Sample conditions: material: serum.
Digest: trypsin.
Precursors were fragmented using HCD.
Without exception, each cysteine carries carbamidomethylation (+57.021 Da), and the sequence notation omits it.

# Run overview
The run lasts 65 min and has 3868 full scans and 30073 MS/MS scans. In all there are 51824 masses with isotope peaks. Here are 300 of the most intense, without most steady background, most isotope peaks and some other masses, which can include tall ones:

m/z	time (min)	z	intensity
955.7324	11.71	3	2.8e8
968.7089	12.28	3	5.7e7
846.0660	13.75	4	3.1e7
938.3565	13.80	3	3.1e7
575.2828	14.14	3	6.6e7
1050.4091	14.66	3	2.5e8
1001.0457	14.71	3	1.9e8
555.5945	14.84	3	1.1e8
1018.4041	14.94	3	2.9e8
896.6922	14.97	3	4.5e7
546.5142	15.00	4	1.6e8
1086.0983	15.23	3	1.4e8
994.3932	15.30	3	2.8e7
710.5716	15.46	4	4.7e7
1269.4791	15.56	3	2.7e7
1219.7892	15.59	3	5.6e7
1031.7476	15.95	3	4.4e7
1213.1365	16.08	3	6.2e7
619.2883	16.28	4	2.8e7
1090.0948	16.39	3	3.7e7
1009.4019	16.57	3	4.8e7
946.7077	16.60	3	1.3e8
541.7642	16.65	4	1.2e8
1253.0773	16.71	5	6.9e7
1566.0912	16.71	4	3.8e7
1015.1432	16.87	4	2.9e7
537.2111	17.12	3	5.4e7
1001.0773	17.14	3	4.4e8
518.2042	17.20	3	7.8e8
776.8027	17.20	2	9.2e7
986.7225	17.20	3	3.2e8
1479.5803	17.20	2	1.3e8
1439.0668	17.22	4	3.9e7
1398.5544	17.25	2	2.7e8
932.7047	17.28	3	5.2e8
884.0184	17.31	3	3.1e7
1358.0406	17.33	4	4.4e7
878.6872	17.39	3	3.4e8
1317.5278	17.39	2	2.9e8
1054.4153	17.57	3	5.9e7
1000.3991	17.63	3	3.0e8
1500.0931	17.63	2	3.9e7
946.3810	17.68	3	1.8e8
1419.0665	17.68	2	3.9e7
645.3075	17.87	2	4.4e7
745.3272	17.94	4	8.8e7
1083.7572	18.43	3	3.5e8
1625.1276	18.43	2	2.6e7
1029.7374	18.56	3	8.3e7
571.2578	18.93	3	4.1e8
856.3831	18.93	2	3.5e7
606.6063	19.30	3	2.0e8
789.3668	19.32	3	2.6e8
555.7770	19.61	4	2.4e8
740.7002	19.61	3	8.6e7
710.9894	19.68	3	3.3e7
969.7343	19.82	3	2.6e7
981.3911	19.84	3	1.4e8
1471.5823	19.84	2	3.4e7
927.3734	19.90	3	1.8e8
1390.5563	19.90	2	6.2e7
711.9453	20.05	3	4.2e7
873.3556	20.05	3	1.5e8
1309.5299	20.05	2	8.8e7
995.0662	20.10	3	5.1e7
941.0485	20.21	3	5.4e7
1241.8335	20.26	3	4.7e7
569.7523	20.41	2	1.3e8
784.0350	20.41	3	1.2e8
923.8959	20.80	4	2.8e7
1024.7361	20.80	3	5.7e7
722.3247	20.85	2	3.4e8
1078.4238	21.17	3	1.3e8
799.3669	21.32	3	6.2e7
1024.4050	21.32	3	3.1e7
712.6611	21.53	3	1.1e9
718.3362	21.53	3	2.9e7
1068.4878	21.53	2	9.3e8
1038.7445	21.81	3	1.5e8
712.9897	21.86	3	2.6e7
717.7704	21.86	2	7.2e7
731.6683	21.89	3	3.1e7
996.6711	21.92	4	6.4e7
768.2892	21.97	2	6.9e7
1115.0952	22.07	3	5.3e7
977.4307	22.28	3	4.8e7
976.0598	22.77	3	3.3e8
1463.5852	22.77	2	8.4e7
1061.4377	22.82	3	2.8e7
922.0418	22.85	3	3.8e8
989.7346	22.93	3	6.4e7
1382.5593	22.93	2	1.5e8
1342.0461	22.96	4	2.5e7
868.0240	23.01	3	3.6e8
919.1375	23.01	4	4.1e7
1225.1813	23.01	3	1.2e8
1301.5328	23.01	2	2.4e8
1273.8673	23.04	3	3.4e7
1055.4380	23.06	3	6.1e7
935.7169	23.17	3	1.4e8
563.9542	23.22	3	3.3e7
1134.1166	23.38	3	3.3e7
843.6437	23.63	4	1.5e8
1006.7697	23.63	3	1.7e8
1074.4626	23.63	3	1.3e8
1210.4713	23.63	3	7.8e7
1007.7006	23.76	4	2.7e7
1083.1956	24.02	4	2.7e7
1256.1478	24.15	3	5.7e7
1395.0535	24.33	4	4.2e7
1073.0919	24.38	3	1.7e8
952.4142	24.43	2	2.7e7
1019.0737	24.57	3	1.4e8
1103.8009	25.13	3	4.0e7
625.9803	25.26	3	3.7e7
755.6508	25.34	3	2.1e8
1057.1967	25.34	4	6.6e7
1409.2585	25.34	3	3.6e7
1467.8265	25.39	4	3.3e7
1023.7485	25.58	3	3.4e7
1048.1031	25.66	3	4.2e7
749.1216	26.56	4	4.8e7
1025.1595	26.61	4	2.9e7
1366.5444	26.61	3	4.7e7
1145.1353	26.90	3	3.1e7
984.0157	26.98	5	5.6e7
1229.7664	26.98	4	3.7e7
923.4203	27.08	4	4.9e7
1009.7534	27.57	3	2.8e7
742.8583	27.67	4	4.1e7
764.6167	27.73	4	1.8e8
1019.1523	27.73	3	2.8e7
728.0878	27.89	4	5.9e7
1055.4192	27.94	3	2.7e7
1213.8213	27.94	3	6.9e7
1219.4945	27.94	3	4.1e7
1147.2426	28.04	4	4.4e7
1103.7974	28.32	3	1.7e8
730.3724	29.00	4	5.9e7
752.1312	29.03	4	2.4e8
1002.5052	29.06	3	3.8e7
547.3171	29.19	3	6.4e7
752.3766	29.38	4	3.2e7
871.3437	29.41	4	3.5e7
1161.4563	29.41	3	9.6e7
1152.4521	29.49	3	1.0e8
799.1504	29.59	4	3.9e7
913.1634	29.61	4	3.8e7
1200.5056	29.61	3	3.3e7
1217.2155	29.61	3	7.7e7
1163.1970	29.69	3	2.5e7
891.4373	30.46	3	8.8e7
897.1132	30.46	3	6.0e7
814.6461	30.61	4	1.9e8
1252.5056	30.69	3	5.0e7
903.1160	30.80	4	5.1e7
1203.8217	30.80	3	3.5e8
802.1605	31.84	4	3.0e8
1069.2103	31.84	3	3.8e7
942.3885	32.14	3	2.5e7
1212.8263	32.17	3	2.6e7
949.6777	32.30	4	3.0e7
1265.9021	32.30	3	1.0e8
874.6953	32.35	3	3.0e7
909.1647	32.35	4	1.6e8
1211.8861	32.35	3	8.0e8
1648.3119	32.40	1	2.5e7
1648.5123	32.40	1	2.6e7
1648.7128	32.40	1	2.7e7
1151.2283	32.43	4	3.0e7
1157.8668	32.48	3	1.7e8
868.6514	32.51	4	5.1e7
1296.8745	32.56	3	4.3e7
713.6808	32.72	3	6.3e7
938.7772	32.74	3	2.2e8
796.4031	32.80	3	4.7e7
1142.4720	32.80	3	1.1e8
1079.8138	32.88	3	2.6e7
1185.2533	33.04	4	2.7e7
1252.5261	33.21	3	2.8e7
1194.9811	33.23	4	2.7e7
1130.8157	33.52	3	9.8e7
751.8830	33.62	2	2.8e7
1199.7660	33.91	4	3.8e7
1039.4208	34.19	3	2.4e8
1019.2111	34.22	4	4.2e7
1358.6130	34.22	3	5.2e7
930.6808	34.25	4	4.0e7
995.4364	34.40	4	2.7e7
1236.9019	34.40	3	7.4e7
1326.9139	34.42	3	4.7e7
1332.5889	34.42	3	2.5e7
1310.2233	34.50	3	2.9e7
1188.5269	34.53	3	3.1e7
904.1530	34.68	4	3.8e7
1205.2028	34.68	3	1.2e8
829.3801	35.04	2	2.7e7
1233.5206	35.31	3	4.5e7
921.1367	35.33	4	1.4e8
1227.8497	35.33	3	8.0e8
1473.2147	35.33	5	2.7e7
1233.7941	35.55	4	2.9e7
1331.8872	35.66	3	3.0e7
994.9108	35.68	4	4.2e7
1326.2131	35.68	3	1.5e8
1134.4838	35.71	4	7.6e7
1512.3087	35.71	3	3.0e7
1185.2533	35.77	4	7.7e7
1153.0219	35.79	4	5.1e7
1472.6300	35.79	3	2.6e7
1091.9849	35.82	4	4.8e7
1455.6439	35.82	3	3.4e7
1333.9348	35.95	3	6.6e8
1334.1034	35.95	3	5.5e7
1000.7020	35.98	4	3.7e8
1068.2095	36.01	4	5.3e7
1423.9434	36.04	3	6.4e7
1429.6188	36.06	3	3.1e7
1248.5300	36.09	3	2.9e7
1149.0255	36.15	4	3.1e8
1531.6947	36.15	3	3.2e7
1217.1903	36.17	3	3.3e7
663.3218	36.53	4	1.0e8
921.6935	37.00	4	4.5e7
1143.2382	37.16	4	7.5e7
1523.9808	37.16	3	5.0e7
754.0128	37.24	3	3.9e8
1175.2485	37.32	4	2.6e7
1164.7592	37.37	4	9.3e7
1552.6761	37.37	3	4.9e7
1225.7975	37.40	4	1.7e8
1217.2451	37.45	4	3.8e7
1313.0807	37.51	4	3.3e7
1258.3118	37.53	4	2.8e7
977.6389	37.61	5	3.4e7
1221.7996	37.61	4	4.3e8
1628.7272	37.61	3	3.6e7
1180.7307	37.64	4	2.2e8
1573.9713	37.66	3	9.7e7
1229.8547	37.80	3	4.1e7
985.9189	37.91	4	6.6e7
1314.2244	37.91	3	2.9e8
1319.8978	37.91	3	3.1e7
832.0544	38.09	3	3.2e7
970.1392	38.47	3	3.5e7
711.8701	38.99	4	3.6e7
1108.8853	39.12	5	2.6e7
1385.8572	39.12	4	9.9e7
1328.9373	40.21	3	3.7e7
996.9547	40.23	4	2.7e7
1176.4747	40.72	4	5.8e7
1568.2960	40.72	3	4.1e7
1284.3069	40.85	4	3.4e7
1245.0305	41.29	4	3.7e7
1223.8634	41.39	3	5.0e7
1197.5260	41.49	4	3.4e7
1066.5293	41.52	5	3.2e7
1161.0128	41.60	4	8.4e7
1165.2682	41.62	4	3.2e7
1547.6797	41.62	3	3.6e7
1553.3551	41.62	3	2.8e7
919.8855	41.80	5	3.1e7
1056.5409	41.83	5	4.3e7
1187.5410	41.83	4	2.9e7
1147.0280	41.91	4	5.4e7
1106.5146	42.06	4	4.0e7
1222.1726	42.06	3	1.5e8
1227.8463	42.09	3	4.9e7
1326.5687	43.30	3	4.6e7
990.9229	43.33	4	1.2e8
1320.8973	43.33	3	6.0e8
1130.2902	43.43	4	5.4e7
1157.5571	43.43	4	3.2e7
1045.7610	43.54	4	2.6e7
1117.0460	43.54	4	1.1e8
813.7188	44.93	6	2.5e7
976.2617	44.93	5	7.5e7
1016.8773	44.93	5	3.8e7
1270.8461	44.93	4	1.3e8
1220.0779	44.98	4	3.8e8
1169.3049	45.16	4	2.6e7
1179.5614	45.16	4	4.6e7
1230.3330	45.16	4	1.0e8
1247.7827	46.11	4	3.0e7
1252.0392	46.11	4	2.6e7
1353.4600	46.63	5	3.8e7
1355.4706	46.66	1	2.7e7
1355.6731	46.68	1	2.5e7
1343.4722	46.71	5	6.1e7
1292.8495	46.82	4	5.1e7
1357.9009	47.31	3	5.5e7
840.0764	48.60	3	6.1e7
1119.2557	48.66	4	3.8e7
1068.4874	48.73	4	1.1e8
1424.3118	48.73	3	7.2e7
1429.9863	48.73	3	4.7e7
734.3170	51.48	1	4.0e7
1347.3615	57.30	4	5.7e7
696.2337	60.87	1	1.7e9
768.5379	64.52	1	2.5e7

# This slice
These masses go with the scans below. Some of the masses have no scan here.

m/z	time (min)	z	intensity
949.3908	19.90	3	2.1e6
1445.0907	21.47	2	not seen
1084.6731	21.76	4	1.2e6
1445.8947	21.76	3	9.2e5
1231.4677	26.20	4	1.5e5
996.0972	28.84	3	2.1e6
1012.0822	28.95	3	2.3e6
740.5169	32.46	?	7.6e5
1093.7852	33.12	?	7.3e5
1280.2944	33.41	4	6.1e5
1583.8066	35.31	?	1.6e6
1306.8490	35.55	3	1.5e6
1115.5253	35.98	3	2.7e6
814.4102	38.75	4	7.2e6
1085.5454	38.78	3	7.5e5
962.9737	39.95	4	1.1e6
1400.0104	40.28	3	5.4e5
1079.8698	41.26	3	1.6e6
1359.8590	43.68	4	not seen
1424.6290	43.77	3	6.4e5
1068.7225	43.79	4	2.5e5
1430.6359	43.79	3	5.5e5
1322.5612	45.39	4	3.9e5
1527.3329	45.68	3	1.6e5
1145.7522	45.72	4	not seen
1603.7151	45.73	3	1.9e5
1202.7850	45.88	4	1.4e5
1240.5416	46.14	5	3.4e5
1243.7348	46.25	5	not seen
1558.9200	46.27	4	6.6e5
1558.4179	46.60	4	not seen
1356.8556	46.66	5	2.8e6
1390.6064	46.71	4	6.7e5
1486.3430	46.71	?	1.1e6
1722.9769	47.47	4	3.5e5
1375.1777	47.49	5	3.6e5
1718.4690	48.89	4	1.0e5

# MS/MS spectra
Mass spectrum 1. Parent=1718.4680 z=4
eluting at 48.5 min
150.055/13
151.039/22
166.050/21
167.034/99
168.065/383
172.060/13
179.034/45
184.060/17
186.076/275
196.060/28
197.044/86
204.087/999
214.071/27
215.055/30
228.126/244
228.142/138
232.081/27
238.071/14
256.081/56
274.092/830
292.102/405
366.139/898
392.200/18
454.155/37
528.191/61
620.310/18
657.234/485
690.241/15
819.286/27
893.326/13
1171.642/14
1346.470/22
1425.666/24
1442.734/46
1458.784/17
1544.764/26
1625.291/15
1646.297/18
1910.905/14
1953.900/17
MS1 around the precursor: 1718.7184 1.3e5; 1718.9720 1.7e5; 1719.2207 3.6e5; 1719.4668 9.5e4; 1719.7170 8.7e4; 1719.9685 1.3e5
Candidate: unidentified

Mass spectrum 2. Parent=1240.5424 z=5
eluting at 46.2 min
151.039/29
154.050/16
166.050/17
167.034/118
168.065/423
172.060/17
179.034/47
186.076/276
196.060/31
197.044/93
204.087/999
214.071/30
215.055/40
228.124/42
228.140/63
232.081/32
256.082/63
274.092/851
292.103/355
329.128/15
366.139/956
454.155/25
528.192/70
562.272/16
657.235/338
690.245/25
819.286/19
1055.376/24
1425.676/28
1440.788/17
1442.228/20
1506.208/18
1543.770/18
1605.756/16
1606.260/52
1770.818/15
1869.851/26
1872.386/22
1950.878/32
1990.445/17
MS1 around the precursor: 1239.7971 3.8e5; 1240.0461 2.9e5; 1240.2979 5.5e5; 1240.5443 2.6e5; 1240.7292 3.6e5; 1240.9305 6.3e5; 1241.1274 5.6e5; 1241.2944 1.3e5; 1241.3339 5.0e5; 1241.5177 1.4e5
Candidate: unknown

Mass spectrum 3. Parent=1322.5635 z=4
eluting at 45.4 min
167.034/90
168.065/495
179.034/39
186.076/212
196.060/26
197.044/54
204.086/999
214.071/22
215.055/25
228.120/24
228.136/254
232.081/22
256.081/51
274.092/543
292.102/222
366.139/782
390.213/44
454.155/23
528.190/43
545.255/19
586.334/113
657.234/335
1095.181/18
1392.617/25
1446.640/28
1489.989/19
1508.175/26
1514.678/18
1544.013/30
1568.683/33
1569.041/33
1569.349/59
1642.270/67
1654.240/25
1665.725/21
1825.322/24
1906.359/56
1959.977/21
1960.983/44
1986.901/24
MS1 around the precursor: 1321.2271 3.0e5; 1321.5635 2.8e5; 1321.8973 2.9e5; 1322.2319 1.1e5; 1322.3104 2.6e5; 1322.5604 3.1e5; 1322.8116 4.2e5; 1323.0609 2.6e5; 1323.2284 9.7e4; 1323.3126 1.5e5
Candidate: unknown

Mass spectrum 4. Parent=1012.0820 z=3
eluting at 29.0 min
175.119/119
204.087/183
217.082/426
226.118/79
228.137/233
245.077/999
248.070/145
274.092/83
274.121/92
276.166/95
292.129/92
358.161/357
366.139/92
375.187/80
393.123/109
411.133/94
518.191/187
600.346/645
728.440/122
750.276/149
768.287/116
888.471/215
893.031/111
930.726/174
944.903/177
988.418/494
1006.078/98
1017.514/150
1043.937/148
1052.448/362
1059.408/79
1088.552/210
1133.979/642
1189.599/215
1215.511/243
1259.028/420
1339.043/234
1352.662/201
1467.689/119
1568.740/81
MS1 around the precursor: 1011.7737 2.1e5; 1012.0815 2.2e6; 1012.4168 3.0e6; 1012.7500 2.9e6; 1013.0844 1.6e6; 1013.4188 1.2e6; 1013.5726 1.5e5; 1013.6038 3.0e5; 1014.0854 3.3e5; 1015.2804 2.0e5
Candidate: DELCSYYQSCCTDYTAECKPQVTR
Confidence: 0.99
Close rivals: nothing close
Identified fragments:
* 175.119 = y1
* 217.082 = a2
* 226.118 = int. PQ
* 245.077 = b2
* 248.070 = int. CS
* 274.121 = int. LC
* 276.166 = y2
* 292.129 = int. YQ
* 358.161 = b3
* 393.123 = int. CSY-H2O
* 411.133 = int. CSY
* 518.191 = b4
* 600.346 = y5
* 728.440 = y6
* 750.276 = b6-H2O
* 768.287 = b6
* 888.471 = y7
* 893.031 = y21+++
* 930.726 = y22+++
* 944.903 = y15++
* 988.418 = y16++
* 1006.078 = p-H2O+++
* 1017.514 = y8
* 1043.937 = y17-NH3++
* 1052.448 = y17++
* 1059.408 = b8
* 1088.552 = y9
* 1133.979 = y18++
* 1189.599 = y10
* 1215.511 = y19++
* 1259.028 = y20++
* 1339.043 = y21++
* 1352.662 = y11
* 1467.689 = y12
* 1568.740 = y13

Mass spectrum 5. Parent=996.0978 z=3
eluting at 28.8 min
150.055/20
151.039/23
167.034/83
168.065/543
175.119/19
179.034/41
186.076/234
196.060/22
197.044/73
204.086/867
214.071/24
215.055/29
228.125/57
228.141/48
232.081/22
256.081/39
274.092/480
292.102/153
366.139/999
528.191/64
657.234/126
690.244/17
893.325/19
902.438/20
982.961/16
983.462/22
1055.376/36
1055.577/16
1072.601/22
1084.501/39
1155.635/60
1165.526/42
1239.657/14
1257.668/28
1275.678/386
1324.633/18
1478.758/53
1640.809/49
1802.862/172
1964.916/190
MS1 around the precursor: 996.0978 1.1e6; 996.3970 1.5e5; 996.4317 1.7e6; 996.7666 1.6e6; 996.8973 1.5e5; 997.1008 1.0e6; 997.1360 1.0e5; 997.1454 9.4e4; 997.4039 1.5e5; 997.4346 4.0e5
Candidate: none found

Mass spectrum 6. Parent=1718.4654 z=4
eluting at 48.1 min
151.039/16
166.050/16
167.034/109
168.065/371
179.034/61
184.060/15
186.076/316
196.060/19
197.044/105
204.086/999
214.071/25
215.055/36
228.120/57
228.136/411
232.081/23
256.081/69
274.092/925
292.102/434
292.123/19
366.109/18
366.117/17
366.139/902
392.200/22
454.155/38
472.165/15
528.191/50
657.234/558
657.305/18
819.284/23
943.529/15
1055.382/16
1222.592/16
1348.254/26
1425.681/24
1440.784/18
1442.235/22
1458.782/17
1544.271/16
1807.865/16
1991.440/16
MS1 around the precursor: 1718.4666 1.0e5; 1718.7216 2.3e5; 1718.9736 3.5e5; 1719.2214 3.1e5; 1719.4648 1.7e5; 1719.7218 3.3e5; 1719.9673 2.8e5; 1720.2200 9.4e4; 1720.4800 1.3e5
Candidate: unassigned

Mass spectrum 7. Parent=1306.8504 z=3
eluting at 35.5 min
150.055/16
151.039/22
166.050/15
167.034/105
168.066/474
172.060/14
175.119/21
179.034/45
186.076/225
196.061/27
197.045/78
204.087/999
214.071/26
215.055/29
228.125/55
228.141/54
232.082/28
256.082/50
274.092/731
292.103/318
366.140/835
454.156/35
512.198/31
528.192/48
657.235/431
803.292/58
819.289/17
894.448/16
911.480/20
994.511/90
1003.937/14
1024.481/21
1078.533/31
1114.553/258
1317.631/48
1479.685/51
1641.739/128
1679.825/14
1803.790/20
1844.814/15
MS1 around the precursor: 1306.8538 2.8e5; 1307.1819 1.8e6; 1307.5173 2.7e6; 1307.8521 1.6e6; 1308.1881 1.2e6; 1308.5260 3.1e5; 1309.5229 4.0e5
Candidate: unidentified

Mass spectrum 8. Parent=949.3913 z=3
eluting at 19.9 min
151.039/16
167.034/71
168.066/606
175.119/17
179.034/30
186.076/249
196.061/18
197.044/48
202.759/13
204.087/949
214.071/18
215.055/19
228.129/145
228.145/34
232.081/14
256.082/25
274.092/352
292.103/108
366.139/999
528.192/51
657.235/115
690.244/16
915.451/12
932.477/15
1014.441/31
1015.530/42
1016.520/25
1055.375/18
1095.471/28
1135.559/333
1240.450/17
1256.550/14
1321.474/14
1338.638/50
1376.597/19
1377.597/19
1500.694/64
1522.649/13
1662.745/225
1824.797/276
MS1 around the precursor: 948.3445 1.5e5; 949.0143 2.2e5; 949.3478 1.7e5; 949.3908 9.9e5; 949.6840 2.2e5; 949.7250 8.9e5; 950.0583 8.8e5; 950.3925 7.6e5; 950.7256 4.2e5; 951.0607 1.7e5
Candidate: unassigned

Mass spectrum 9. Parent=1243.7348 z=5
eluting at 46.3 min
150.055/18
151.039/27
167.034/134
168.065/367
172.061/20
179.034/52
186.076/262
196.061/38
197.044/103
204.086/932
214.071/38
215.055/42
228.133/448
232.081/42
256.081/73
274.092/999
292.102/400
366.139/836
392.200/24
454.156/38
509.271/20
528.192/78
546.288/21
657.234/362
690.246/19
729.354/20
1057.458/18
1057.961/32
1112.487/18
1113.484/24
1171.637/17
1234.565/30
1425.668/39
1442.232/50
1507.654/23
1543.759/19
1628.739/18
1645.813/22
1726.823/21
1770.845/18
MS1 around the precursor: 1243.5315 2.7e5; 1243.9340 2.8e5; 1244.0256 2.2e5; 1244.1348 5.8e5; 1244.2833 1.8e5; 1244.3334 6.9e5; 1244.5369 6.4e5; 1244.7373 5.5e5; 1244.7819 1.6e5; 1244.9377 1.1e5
Candidate: not identified

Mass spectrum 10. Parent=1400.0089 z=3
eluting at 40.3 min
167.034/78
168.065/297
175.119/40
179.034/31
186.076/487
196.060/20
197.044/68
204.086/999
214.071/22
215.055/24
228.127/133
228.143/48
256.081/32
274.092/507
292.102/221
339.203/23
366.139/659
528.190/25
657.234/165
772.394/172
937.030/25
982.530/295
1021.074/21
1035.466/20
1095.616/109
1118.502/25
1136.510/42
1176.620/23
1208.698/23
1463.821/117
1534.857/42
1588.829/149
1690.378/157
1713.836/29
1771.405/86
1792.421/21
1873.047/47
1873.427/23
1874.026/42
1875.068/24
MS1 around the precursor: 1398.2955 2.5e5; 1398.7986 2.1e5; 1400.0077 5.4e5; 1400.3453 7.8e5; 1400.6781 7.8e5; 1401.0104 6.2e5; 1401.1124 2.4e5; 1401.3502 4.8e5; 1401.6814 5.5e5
Candidate: no confident match

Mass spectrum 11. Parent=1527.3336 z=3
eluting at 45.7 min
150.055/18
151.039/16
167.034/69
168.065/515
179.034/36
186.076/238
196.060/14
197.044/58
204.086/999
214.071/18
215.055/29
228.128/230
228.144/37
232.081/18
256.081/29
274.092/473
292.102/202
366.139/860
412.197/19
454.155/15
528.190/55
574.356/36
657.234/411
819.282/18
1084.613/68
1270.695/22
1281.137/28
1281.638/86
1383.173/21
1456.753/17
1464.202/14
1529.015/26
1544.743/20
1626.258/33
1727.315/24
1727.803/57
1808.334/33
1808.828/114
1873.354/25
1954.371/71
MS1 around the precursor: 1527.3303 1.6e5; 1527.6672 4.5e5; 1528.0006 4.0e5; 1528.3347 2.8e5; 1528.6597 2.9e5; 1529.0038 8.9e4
Candidate: IVGGTNSSWGEWPWQVSLQVK with an N-glycan of about 2222 Da, composition not settled
Confidence: 0.90
Close rivals: nothing close
Identified fragments:
* 168.065 = HexNAc-2H2O oxonium
* 186.076 = HexNAc-H2O oxonium
* 204.086 = HexNAc oxonium
* 274.092 = NeuAc-H2O oxonium
* 292.102 = NeuAc oxonium
* 366.139 = HexHexNAc oxonium
* 412.197 = int. PWQ
* 528.190 = Hex2HexNAc oxonium
* 574.356 = y5
* 657.234 = HexHexNAcNeuAc oxonium
* 1084.613 = y9
* 1270.695 = y10
* 1281.137 = Y1++
* 1456.753 = y12
* 1544.743 = Y4++

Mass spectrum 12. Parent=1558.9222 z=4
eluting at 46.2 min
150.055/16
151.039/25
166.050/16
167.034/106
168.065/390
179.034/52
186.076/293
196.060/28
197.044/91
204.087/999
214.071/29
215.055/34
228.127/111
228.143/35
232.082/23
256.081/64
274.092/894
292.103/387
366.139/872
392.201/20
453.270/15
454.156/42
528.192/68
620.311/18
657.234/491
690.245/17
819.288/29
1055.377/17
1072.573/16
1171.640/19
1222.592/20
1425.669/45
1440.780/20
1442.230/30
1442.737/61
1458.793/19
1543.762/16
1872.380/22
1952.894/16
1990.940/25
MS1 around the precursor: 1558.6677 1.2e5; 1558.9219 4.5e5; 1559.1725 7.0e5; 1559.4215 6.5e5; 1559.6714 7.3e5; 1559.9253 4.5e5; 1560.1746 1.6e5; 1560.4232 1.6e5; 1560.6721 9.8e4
Candidate: MLFVEPILEVSSLPTTNSTTNSATK, glycosylated (about 3551 Da of glycan, composition uncertain), taking the precursor as the M+1 isotope peak
Confidence: 0.90
Close rivals: nothing close
Identified fragments:
* 168.065 = HexNAc-2H2O oxonium
* 186.076 = HexNAc-H2O oxonium
* 204.087 = HexNAc oxonium
* 274.092 = NeuAc-H2O oxonium
* 292.103 = NeuAc oxonium
* 366.139 = HexHexNAc oxonium
* 392.201 = b3
* 453.270 = int. EPIL
* 528.192 = Hex2HexNAc oxonium
* 620.311 = b5
* 657.234 = HexHexNAcNeuAc oxonium
* 1072.573 = b9
* 1171.640 = b10
* 1222.592 = y12
* 1440.780 = b13-H2O
* 1442.230 = Y1++
* 1442.737 = Y1++ iso1
* 1458.793 = b13
* 1543.762 = Y2++

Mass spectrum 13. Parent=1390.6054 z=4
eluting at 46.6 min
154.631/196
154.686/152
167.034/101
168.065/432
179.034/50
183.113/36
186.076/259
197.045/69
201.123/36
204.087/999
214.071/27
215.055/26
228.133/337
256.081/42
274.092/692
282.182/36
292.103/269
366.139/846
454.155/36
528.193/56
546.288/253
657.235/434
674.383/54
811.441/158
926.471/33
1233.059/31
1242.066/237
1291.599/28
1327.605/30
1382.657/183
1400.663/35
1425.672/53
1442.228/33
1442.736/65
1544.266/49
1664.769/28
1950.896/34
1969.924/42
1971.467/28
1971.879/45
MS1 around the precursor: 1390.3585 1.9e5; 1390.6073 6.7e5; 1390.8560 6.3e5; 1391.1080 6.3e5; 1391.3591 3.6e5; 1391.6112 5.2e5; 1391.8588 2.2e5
Candidate: unassigned

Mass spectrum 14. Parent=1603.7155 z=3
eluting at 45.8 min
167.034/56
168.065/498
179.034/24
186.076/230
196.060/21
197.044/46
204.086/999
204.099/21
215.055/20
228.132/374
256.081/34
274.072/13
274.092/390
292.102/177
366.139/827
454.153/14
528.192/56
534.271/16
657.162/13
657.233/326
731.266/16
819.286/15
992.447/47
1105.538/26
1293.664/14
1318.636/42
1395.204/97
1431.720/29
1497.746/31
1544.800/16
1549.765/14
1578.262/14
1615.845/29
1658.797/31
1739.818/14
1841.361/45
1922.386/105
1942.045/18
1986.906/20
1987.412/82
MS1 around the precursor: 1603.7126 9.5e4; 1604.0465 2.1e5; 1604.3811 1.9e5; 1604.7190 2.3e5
Candidate: GTGNDTVLNVALLNVISNQECNIK, glycosylated (about 2223 Da of glycan, composition uncertain)
Confidence: 0.90
Close rivals: nothing close
Identified fragments:
* 168.065 = HexNAc-2H2O oxonium
* 186.076 = HexNAc-H2O oxonium
* 204.086 = HexNAc oxonium
* 228.132 = int. LN
* 366.139 = HexHexNAc oxonium
* 528.192 = Hex2HexNAc oxonium
* 534.271 = y4
* 992.447 = y8
* 1105.538 = y9
* 1293.664 = Y0++
* 1318.636 = y11
* 1395.204 = Y1++
* 1431.720 = y12
* 1544.800 = y13
* 1615.845 = y14
* 1658.797 = Y4++
* 1739.818 = Y5++
* 1942.045 = y17

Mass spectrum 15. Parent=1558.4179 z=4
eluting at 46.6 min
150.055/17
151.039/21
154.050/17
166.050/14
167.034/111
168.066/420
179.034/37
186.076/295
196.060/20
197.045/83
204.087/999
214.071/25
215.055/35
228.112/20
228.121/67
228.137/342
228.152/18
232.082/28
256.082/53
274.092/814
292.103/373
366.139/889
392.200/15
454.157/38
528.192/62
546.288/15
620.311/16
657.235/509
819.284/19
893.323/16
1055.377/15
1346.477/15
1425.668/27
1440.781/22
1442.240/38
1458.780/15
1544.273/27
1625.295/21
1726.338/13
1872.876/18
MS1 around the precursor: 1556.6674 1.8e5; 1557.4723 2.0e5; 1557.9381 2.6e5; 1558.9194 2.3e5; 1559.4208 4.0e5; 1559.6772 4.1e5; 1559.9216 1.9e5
Candidate: no reliable match

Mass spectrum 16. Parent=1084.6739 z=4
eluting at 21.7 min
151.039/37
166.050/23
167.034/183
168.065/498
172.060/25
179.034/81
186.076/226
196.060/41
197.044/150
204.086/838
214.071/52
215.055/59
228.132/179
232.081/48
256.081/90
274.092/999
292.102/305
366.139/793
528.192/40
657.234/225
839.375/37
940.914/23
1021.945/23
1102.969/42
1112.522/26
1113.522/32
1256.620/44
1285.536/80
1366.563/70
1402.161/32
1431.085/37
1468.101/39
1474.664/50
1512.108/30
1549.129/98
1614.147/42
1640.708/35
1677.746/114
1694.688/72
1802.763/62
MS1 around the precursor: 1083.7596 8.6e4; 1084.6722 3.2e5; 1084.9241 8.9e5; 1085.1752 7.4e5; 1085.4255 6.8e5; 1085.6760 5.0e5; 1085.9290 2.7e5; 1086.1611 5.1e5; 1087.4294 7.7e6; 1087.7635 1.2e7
Candidate: no confident match

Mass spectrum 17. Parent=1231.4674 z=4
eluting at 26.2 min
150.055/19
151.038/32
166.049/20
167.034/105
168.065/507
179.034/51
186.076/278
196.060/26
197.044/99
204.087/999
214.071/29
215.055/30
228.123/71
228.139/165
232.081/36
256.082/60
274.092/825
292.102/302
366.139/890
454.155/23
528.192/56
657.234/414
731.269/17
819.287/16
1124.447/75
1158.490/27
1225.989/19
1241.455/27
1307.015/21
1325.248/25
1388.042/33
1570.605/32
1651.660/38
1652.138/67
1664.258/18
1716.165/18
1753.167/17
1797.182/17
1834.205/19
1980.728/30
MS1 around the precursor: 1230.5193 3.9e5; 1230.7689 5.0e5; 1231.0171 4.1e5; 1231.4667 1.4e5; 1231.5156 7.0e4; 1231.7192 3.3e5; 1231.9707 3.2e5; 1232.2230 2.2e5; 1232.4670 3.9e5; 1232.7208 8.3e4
Candidate: none found

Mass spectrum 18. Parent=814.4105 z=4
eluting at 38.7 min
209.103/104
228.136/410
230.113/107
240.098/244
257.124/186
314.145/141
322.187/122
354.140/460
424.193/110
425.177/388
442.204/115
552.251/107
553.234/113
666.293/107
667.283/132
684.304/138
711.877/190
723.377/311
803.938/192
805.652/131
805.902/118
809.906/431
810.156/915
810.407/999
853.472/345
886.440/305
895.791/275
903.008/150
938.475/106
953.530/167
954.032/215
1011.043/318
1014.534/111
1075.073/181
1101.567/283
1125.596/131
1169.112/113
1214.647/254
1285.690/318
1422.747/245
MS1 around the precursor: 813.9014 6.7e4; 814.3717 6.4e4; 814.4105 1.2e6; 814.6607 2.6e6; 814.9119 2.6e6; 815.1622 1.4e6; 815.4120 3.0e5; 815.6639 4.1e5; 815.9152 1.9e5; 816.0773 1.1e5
Candidate: QQNAQGGFSSTQDTVVALHALSKYGAATFTR
Confidence: 0.99
Close rivals: nothing close
Identified fragments:
* 209.103 = int. HA
* 230.113 = int. TQ
* 240.098 = b2-NH3
* 257.124 = b2
* 314.145 = int. QNA
* 322.187 = int. ALH
* 354.140 = b3-NH3
* 424.193 = b4-H2O
* 425.177 = b4-NH3
* 442.204 = b4
* 552.251 = b5-H2O
* 553.234 = b5-NH3
* 666.293 = b7-H2O
* 667.283 = b7-NH3
* 684.304 = b7
* 711.877 = y13++
* 723.377 = y7
* 803.938 = y15++
* 809.906 = p-H2O++++
* 810.156 = p-NH3++++
* 810.407 = p-NH3++++ iso1
* 853.472 = y16++
* 886.440 = y8
* 895.791 = y26+++
* 903.008 = y17++
* 938.475 = y27+++
* 953.530 = y18++
* 954.032 = y18++ iso1
* 1011.043 = y19++
* 1014.534 = y9
* 1075.073 = y20++
* 1101.567 = y10
* 1125.596 = y21++
* 1169.112 = y22++
* 1214.647 = y11
* 1285.690 = y12
* 1422.747 = y13

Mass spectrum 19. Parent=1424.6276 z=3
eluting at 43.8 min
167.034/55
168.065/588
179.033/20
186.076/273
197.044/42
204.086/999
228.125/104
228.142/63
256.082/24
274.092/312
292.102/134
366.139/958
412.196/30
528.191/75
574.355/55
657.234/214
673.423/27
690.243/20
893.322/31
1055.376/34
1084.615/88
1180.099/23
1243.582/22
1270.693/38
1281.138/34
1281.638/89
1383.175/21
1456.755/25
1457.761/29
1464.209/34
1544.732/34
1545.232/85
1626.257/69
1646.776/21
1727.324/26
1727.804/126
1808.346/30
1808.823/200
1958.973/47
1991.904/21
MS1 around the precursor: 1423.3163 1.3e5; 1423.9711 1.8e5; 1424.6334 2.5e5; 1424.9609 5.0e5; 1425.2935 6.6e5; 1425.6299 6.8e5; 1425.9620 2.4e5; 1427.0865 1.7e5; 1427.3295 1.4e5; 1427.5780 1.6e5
Candidate: IVGGTN(HexNAc4Hex5NeuAc1)SSWGEWPWQVSLQVK
Confidence: 0.90
Close rivals: nothing close
Identified fragments:
* 168.065 = HexNAc-2H2O oxonium
* 186.076 = HexNAc-H2O oxonium
* 204.086 = HexNAc oxonium
* 274.092 = NeuAc-H2O oxonium
* 292.102 = NeuAc oxonium
* 366.139 = HexHexNAc oxonium
* 412.196 = int. PWQ
* 528.191 = Hex2HexNAc oxonium
* 574.355 = y5
* 657.234 = HexHexNAcNeuAc oxonium
* 673.423 = y6
* 1084.615 = y9
* 1270.693 = y10
* 1281.138 = Y1++
* 1281.638 = Y1++ iso1
* 1456.755 = y12
* 1457.761 = y12 iso1
* 1544.732 = Y4++
* 1545.232 = Y4++ iso1

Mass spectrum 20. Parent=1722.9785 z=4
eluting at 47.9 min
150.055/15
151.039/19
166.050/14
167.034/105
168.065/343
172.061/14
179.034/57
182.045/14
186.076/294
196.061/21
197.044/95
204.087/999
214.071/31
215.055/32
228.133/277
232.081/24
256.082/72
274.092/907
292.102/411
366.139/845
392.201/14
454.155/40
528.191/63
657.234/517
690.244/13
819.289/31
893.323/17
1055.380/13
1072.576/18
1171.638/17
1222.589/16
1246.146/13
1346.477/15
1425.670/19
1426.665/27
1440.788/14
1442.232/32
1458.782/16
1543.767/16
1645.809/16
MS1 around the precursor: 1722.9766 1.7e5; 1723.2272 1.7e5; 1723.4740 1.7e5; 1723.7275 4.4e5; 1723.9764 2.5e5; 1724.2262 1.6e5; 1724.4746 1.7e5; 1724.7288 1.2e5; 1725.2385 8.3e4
Candidate: unknown

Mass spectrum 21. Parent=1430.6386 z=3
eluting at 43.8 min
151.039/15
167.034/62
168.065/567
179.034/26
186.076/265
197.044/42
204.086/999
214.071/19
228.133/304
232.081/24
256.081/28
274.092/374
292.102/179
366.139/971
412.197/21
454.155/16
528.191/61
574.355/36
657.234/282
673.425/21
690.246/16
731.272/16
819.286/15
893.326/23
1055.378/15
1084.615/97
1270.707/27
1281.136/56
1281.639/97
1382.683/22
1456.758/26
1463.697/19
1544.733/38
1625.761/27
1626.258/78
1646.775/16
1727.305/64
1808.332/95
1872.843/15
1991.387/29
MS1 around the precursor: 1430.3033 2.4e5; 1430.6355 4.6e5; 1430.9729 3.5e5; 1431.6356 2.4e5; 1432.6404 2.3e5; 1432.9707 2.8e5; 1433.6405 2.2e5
Candidate: IVGGTNSSWGEWPWQVSLQVK with an N-glycan of about 1931 Da, composition not settled, taking the precursor as the M+1 isotope peak
Confidence: 0.90
Close rivals: nothing close
Identified fragments:
* 168.065 = HexNAc-2H2O oxonium
* 186.076 = HexNAc-H2O oxonium
* 204.086 = HexNAc oxonium
* 228.133 = int. QV
* 366.139 = HexHexNAc oxonium
* 412.197 = int. PWQ
* 528.191 = Hex2HexNAc oxonium
* 574.355 = y5
* 673.425 = y6
* 1084.615 = y9
* 1281.136 = Y1++
* 1281.639 = Y1++ iso1
* 1456.758 = y12
* 1463.697 = Y3++
* 1544.733 = Y4++
* 1625.761 = Y5++
* 1626.258 = Y5++ iso1

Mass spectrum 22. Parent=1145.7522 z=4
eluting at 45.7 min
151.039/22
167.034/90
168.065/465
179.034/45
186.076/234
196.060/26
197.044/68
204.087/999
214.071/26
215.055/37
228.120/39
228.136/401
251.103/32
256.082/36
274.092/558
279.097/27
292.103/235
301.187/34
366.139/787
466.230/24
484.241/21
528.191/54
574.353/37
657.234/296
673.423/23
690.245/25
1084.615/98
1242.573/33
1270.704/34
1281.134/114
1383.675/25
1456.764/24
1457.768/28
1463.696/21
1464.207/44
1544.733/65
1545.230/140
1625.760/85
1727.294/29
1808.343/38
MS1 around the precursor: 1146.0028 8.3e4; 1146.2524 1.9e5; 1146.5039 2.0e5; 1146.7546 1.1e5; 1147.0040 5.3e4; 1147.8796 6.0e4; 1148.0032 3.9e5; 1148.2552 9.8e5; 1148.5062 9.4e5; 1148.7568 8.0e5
Candidate: IVGGTNSSWGEWPWQVSLQVK, glycosylated (about 2222 Da of glycan, composition uncertain)
Confidence: 0.90
Close rivals: nothing close
Identified fragments:
* 168.065 = HexNAc-2H2O oxonium
* 186.076 = HexNAc-H2O oxonium
* 204.087 = HexNAc oxonium
* 228.136 = int. QV
* 274.092 = NeuAc-H2O oxonium
* 292.103 = NeuAc oxonium
* 366.139 = HexHexNAc oxonium
* 528.191 = Hex2HexNAc oxonium
* 574.353 = y5
* 657.234 = HexHexNAcNeuAc oxonium
* 673.423 = y6
* 1084.615 = y9
* 1270.704 = y10
* 1281.134 = Y1++
* 1456.764 = y12
* 1457.768 = y12 iso1
* 1463.696 = Y3++
* 1464.207 = Y3++ iso1
* 1544.733 = Y4++
* 1545.230 = Y4++ iso1
* 1625.760 = Y5++

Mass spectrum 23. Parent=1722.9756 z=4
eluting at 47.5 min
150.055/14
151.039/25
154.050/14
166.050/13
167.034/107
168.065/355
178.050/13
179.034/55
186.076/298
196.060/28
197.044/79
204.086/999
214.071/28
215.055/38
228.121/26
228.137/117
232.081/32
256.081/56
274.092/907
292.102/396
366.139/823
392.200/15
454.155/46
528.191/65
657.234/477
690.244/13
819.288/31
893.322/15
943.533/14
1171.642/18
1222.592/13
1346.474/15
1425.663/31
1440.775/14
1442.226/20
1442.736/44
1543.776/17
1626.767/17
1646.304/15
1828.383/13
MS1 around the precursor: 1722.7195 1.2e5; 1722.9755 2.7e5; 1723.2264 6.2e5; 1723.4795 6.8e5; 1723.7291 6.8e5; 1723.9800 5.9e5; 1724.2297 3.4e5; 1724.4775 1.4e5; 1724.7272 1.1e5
Candidate: none found

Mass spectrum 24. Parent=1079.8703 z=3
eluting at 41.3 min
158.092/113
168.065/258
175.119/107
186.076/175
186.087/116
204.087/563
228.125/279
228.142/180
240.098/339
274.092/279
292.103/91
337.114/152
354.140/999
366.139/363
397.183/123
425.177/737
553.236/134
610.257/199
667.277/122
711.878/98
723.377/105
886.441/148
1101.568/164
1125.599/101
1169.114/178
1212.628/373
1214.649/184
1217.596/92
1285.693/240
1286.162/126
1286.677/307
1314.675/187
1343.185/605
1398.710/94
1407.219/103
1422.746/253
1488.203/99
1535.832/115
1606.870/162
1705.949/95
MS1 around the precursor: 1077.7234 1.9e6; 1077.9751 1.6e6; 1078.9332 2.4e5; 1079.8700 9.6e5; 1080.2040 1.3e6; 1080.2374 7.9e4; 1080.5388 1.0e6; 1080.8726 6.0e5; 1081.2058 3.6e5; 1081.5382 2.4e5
Compared with scan 18, the neutral mass is about 17.02 Da lighter. Recurring here: that scan's y8, y10, y11, y12, y13, y13++, y21++ and y22++. Moved by the same mass: that scan's b2 to 240.098, b4 to 425.177, b7 to 667.277.
Candidate: (pyro)-QQNAQGGFSSTQDTVVALHALSKYGAATFTR
Confidence: 0.99
Close rivals: nothing close
Identified fragments:
* 158.092 = y1-NH3
* 175.119 = y1
* 186.087 = int. NA
* 240.098 = b2
* 337.114 = b3-NH3
* 354.140 = b3
* 397.183 = a4
* 425.177 = b4
* 553.236 = b5
* 610.257 = b6
* 667.277 = b7
* 711.878 = y13++
* 723.377 = y7
* 886.441 = y8
* 1101.568 = y10
* 1125.599 = y21++
* 1169.114 = y22++
* 1212.628 = y23++
* 1214.649 = y11
* 1285.693 = y12
* 1286.162 = y24++
* 1314.675 = y25++
* 1343.185 = y26++
* 1398.710 = y27-NH3++
* 1407.219 = y27++
* 1422.746 = y13
* 1535.832 = y14
* 1606.870 = y15
* 1705.949 = y16

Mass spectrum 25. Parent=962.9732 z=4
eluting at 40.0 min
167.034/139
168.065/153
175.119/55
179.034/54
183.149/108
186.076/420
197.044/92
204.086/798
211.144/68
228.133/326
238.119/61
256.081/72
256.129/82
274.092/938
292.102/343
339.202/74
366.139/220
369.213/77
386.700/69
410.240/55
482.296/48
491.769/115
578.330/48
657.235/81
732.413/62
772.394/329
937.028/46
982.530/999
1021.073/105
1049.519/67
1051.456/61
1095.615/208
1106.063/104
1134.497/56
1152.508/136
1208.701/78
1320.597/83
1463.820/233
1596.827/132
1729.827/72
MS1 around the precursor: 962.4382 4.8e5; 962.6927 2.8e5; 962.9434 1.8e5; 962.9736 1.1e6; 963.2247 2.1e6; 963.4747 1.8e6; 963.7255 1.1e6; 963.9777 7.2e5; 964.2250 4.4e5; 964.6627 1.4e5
Candidate: not identified

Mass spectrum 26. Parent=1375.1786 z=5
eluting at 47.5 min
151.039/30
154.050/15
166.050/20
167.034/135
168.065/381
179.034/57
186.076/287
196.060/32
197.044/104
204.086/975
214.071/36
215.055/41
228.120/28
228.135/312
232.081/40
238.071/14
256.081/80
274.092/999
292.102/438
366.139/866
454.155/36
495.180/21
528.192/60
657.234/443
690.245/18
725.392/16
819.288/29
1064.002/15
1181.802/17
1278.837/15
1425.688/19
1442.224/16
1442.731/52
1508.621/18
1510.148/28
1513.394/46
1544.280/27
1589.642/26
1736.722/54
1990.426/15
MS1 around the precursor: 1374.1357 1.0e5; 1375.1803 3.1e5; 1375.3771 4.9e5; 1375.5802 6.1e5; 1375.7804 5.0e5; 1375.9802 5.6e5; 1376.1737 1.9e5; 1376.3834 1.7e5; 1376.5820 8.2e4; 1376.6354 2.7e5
Candidate: no reliable match

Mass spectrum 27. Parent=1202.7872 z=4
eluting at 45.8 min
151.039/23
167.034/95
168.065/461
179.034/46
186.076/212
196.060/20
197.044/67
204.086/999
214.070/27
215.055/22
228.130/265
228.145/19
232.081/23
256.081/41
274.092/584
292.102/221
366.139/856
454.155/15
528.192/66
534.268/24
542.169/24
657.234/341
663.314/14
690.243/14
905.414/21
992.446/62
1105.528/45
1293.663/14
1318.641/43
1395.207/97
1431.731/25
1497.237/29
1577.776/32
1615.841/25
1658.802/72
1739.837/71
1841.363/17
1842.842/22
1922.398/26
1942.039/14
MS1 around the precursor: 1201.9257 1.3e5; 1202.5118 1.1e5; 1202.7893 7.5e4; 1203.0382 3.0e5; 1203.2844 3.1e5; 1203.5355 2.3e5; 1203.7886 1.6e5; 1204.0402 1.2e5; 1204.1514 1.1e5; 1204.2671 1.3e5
Candidate: GTGNDTVLNVALLNVISNQECNIK carrying about 2222 Da of N-glycan of unsettled composition
Confidence: 0.90
Close rivals: nothing close
Identified fragments:
* 168.065 = HexNAc-2H2O oxonium
* 186.076 = HexNAc-H2O oxonium
* 204.086 = HexNAc oxonium
* 274.092 = NeuAc-H2O oxonium
* 292.102 = NeuAc oxonium
* 366.139 = HexHexNAc oxonium
* 528.192 = Hex2HexNAc oxonium
* 534.268 = y4
* 657.234 = HexHexNAcNeuAc oxonium
* 663.314 = y5
* 905.414 = y7
* 992.446 = y8
* 1105.528 = y9
* 1293.663 = Y0++
* 1318.641 = y11
* 1395.207 = Y1++
* 1431.731 = y12
* 1577.776 = Y3++
* 1615.841 = y14
* 1658.802 = Y4++
* 1739.837 = Y5++
* 1942.039 = y17

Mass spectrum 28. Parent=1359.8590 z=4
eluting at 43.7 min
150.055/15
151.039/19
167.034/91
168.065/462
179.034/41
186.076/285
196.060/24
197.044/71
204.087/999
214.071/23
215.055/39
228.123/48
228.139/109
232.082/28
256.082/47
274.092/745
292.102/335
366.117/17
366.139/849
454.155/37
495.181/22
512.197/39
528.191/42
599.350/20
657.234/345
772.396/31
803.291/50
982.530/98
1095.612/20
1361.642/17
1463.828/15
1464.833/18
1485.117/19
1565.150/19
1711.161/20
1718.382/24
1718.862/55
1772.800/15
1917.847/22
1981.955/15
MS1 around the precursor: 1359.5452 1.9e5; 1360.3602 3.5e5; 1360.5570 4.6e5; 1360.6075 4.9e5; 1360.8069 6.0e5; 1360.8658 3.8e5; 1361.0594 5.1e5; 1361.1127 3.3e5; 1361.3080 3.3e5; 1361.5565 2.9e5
Candidate: unassigned

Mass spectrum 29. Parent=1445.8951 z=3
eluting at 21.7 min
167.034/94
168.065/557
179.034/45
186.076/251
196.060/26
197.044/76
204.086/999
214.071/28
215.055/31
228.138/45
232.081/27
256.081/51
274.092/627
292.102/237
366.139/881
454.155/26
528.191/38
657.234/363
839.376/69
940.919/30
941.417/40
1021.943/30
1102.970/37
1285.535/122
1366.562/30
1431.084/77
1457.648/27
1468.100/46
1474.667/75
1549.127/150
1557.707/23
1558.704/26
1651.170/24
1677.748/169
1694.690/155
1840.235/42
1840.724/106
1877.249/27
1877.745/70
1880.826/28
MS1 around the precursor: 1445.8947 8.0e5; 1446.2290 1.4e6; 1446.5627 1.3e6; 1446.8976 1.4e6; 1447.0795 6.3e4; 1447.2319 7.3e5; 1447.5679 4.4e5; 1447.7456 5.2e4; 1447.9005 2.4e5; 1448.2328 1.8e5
Candidate: unassigned

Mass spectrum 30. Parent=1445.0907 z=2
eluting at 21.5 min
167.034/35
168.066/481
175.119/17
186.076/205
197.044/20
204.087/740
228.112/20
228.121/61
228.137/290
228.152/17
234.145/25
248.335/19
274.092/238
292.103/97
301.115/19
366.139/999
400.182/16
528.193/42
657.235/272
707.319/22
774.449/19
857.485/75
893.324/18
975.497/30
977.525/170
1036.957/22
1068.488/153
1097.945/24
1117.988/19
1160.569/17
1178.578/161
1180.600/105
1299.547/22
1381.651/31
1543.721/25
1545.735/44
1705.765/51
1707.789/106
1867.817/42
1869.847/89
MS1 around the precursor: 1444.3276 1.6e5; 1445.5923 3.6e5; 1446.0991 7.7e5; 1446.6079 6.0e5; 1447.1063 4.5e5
Candidate: none found

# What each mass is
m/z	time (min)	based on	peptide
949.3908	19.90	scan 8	no label
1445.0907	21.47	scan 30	no label
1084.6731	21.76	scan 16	no label
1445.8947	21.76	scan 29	no label
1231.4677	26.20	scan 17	no label
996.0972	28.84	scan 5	no label
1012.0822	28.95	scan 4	DELCSYYQSCCTDYTAECKPQVTR
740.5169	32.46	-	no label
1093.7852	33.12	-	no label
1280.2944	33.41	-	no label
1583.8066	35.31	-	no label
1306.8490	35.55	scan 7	no label
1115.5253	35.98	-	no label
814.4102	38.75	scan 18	QQNAQGGFSSTQDTVVALHALSKYGAATFTR
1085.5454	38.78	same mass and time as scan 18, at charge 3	QQNAQGGFSSTQDTVVALHALSKYGAATFTR
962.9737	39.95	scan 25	no label
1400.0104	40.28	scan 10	no label
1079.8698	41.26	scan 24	(pyro)-QQNAQGGFSSTQDTVVALHALSKYGAATFTR
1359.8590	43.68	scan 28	no label
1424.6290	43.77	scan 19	IVGGTN(HexNAc4Hex5NeuAc1)SSWGEWPWQVSLQVK
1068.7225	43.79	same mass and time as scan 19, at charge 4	IVGGTN(HexNAc4Hex5NeuAc1)SSWGEWPWQVSLQVK
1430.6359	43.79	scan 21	IVGGTNSSWGEWPWQVSLQVK with an N-glycan of about 1931 Da, composition not settled, taking the precursor as the M+1 isotope peak
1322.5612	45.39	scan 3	no label
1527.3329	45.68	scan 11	IVGGTNSSWGEWPWQVSLQVK, glycosylated (about 2222 Da of glycan, composition uncertain)
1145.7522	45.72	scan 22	IVGGTNSSWGEWPWQVSLQVK plus an N-glycan near 2222 Da; its composition is open
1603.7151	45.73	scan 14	GTGNDTVLNVALLNVISNQECNIK plus an N-glycan near 2223 Da; its composition is open
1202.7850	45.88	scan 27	GTGNDTVLNVALLNVISNQECNIK carrying about 2222 Da of N-glycan of unsettled composition
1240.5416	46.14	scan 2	no label
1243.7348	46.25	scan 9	no label
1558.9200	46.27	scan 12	MLFVEPILEVSSLPTTNSTTNSATK with an N-glycan of about 3551 Da, composition not settled, taking the precursor as the M+1 isotope peak
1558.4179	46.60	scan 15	no label
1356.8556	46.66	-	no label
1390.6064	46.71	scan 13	no label
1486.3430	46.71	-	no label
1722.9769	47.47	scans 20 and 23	no label
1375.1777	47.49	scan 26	no label
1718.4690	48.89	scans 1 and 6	no label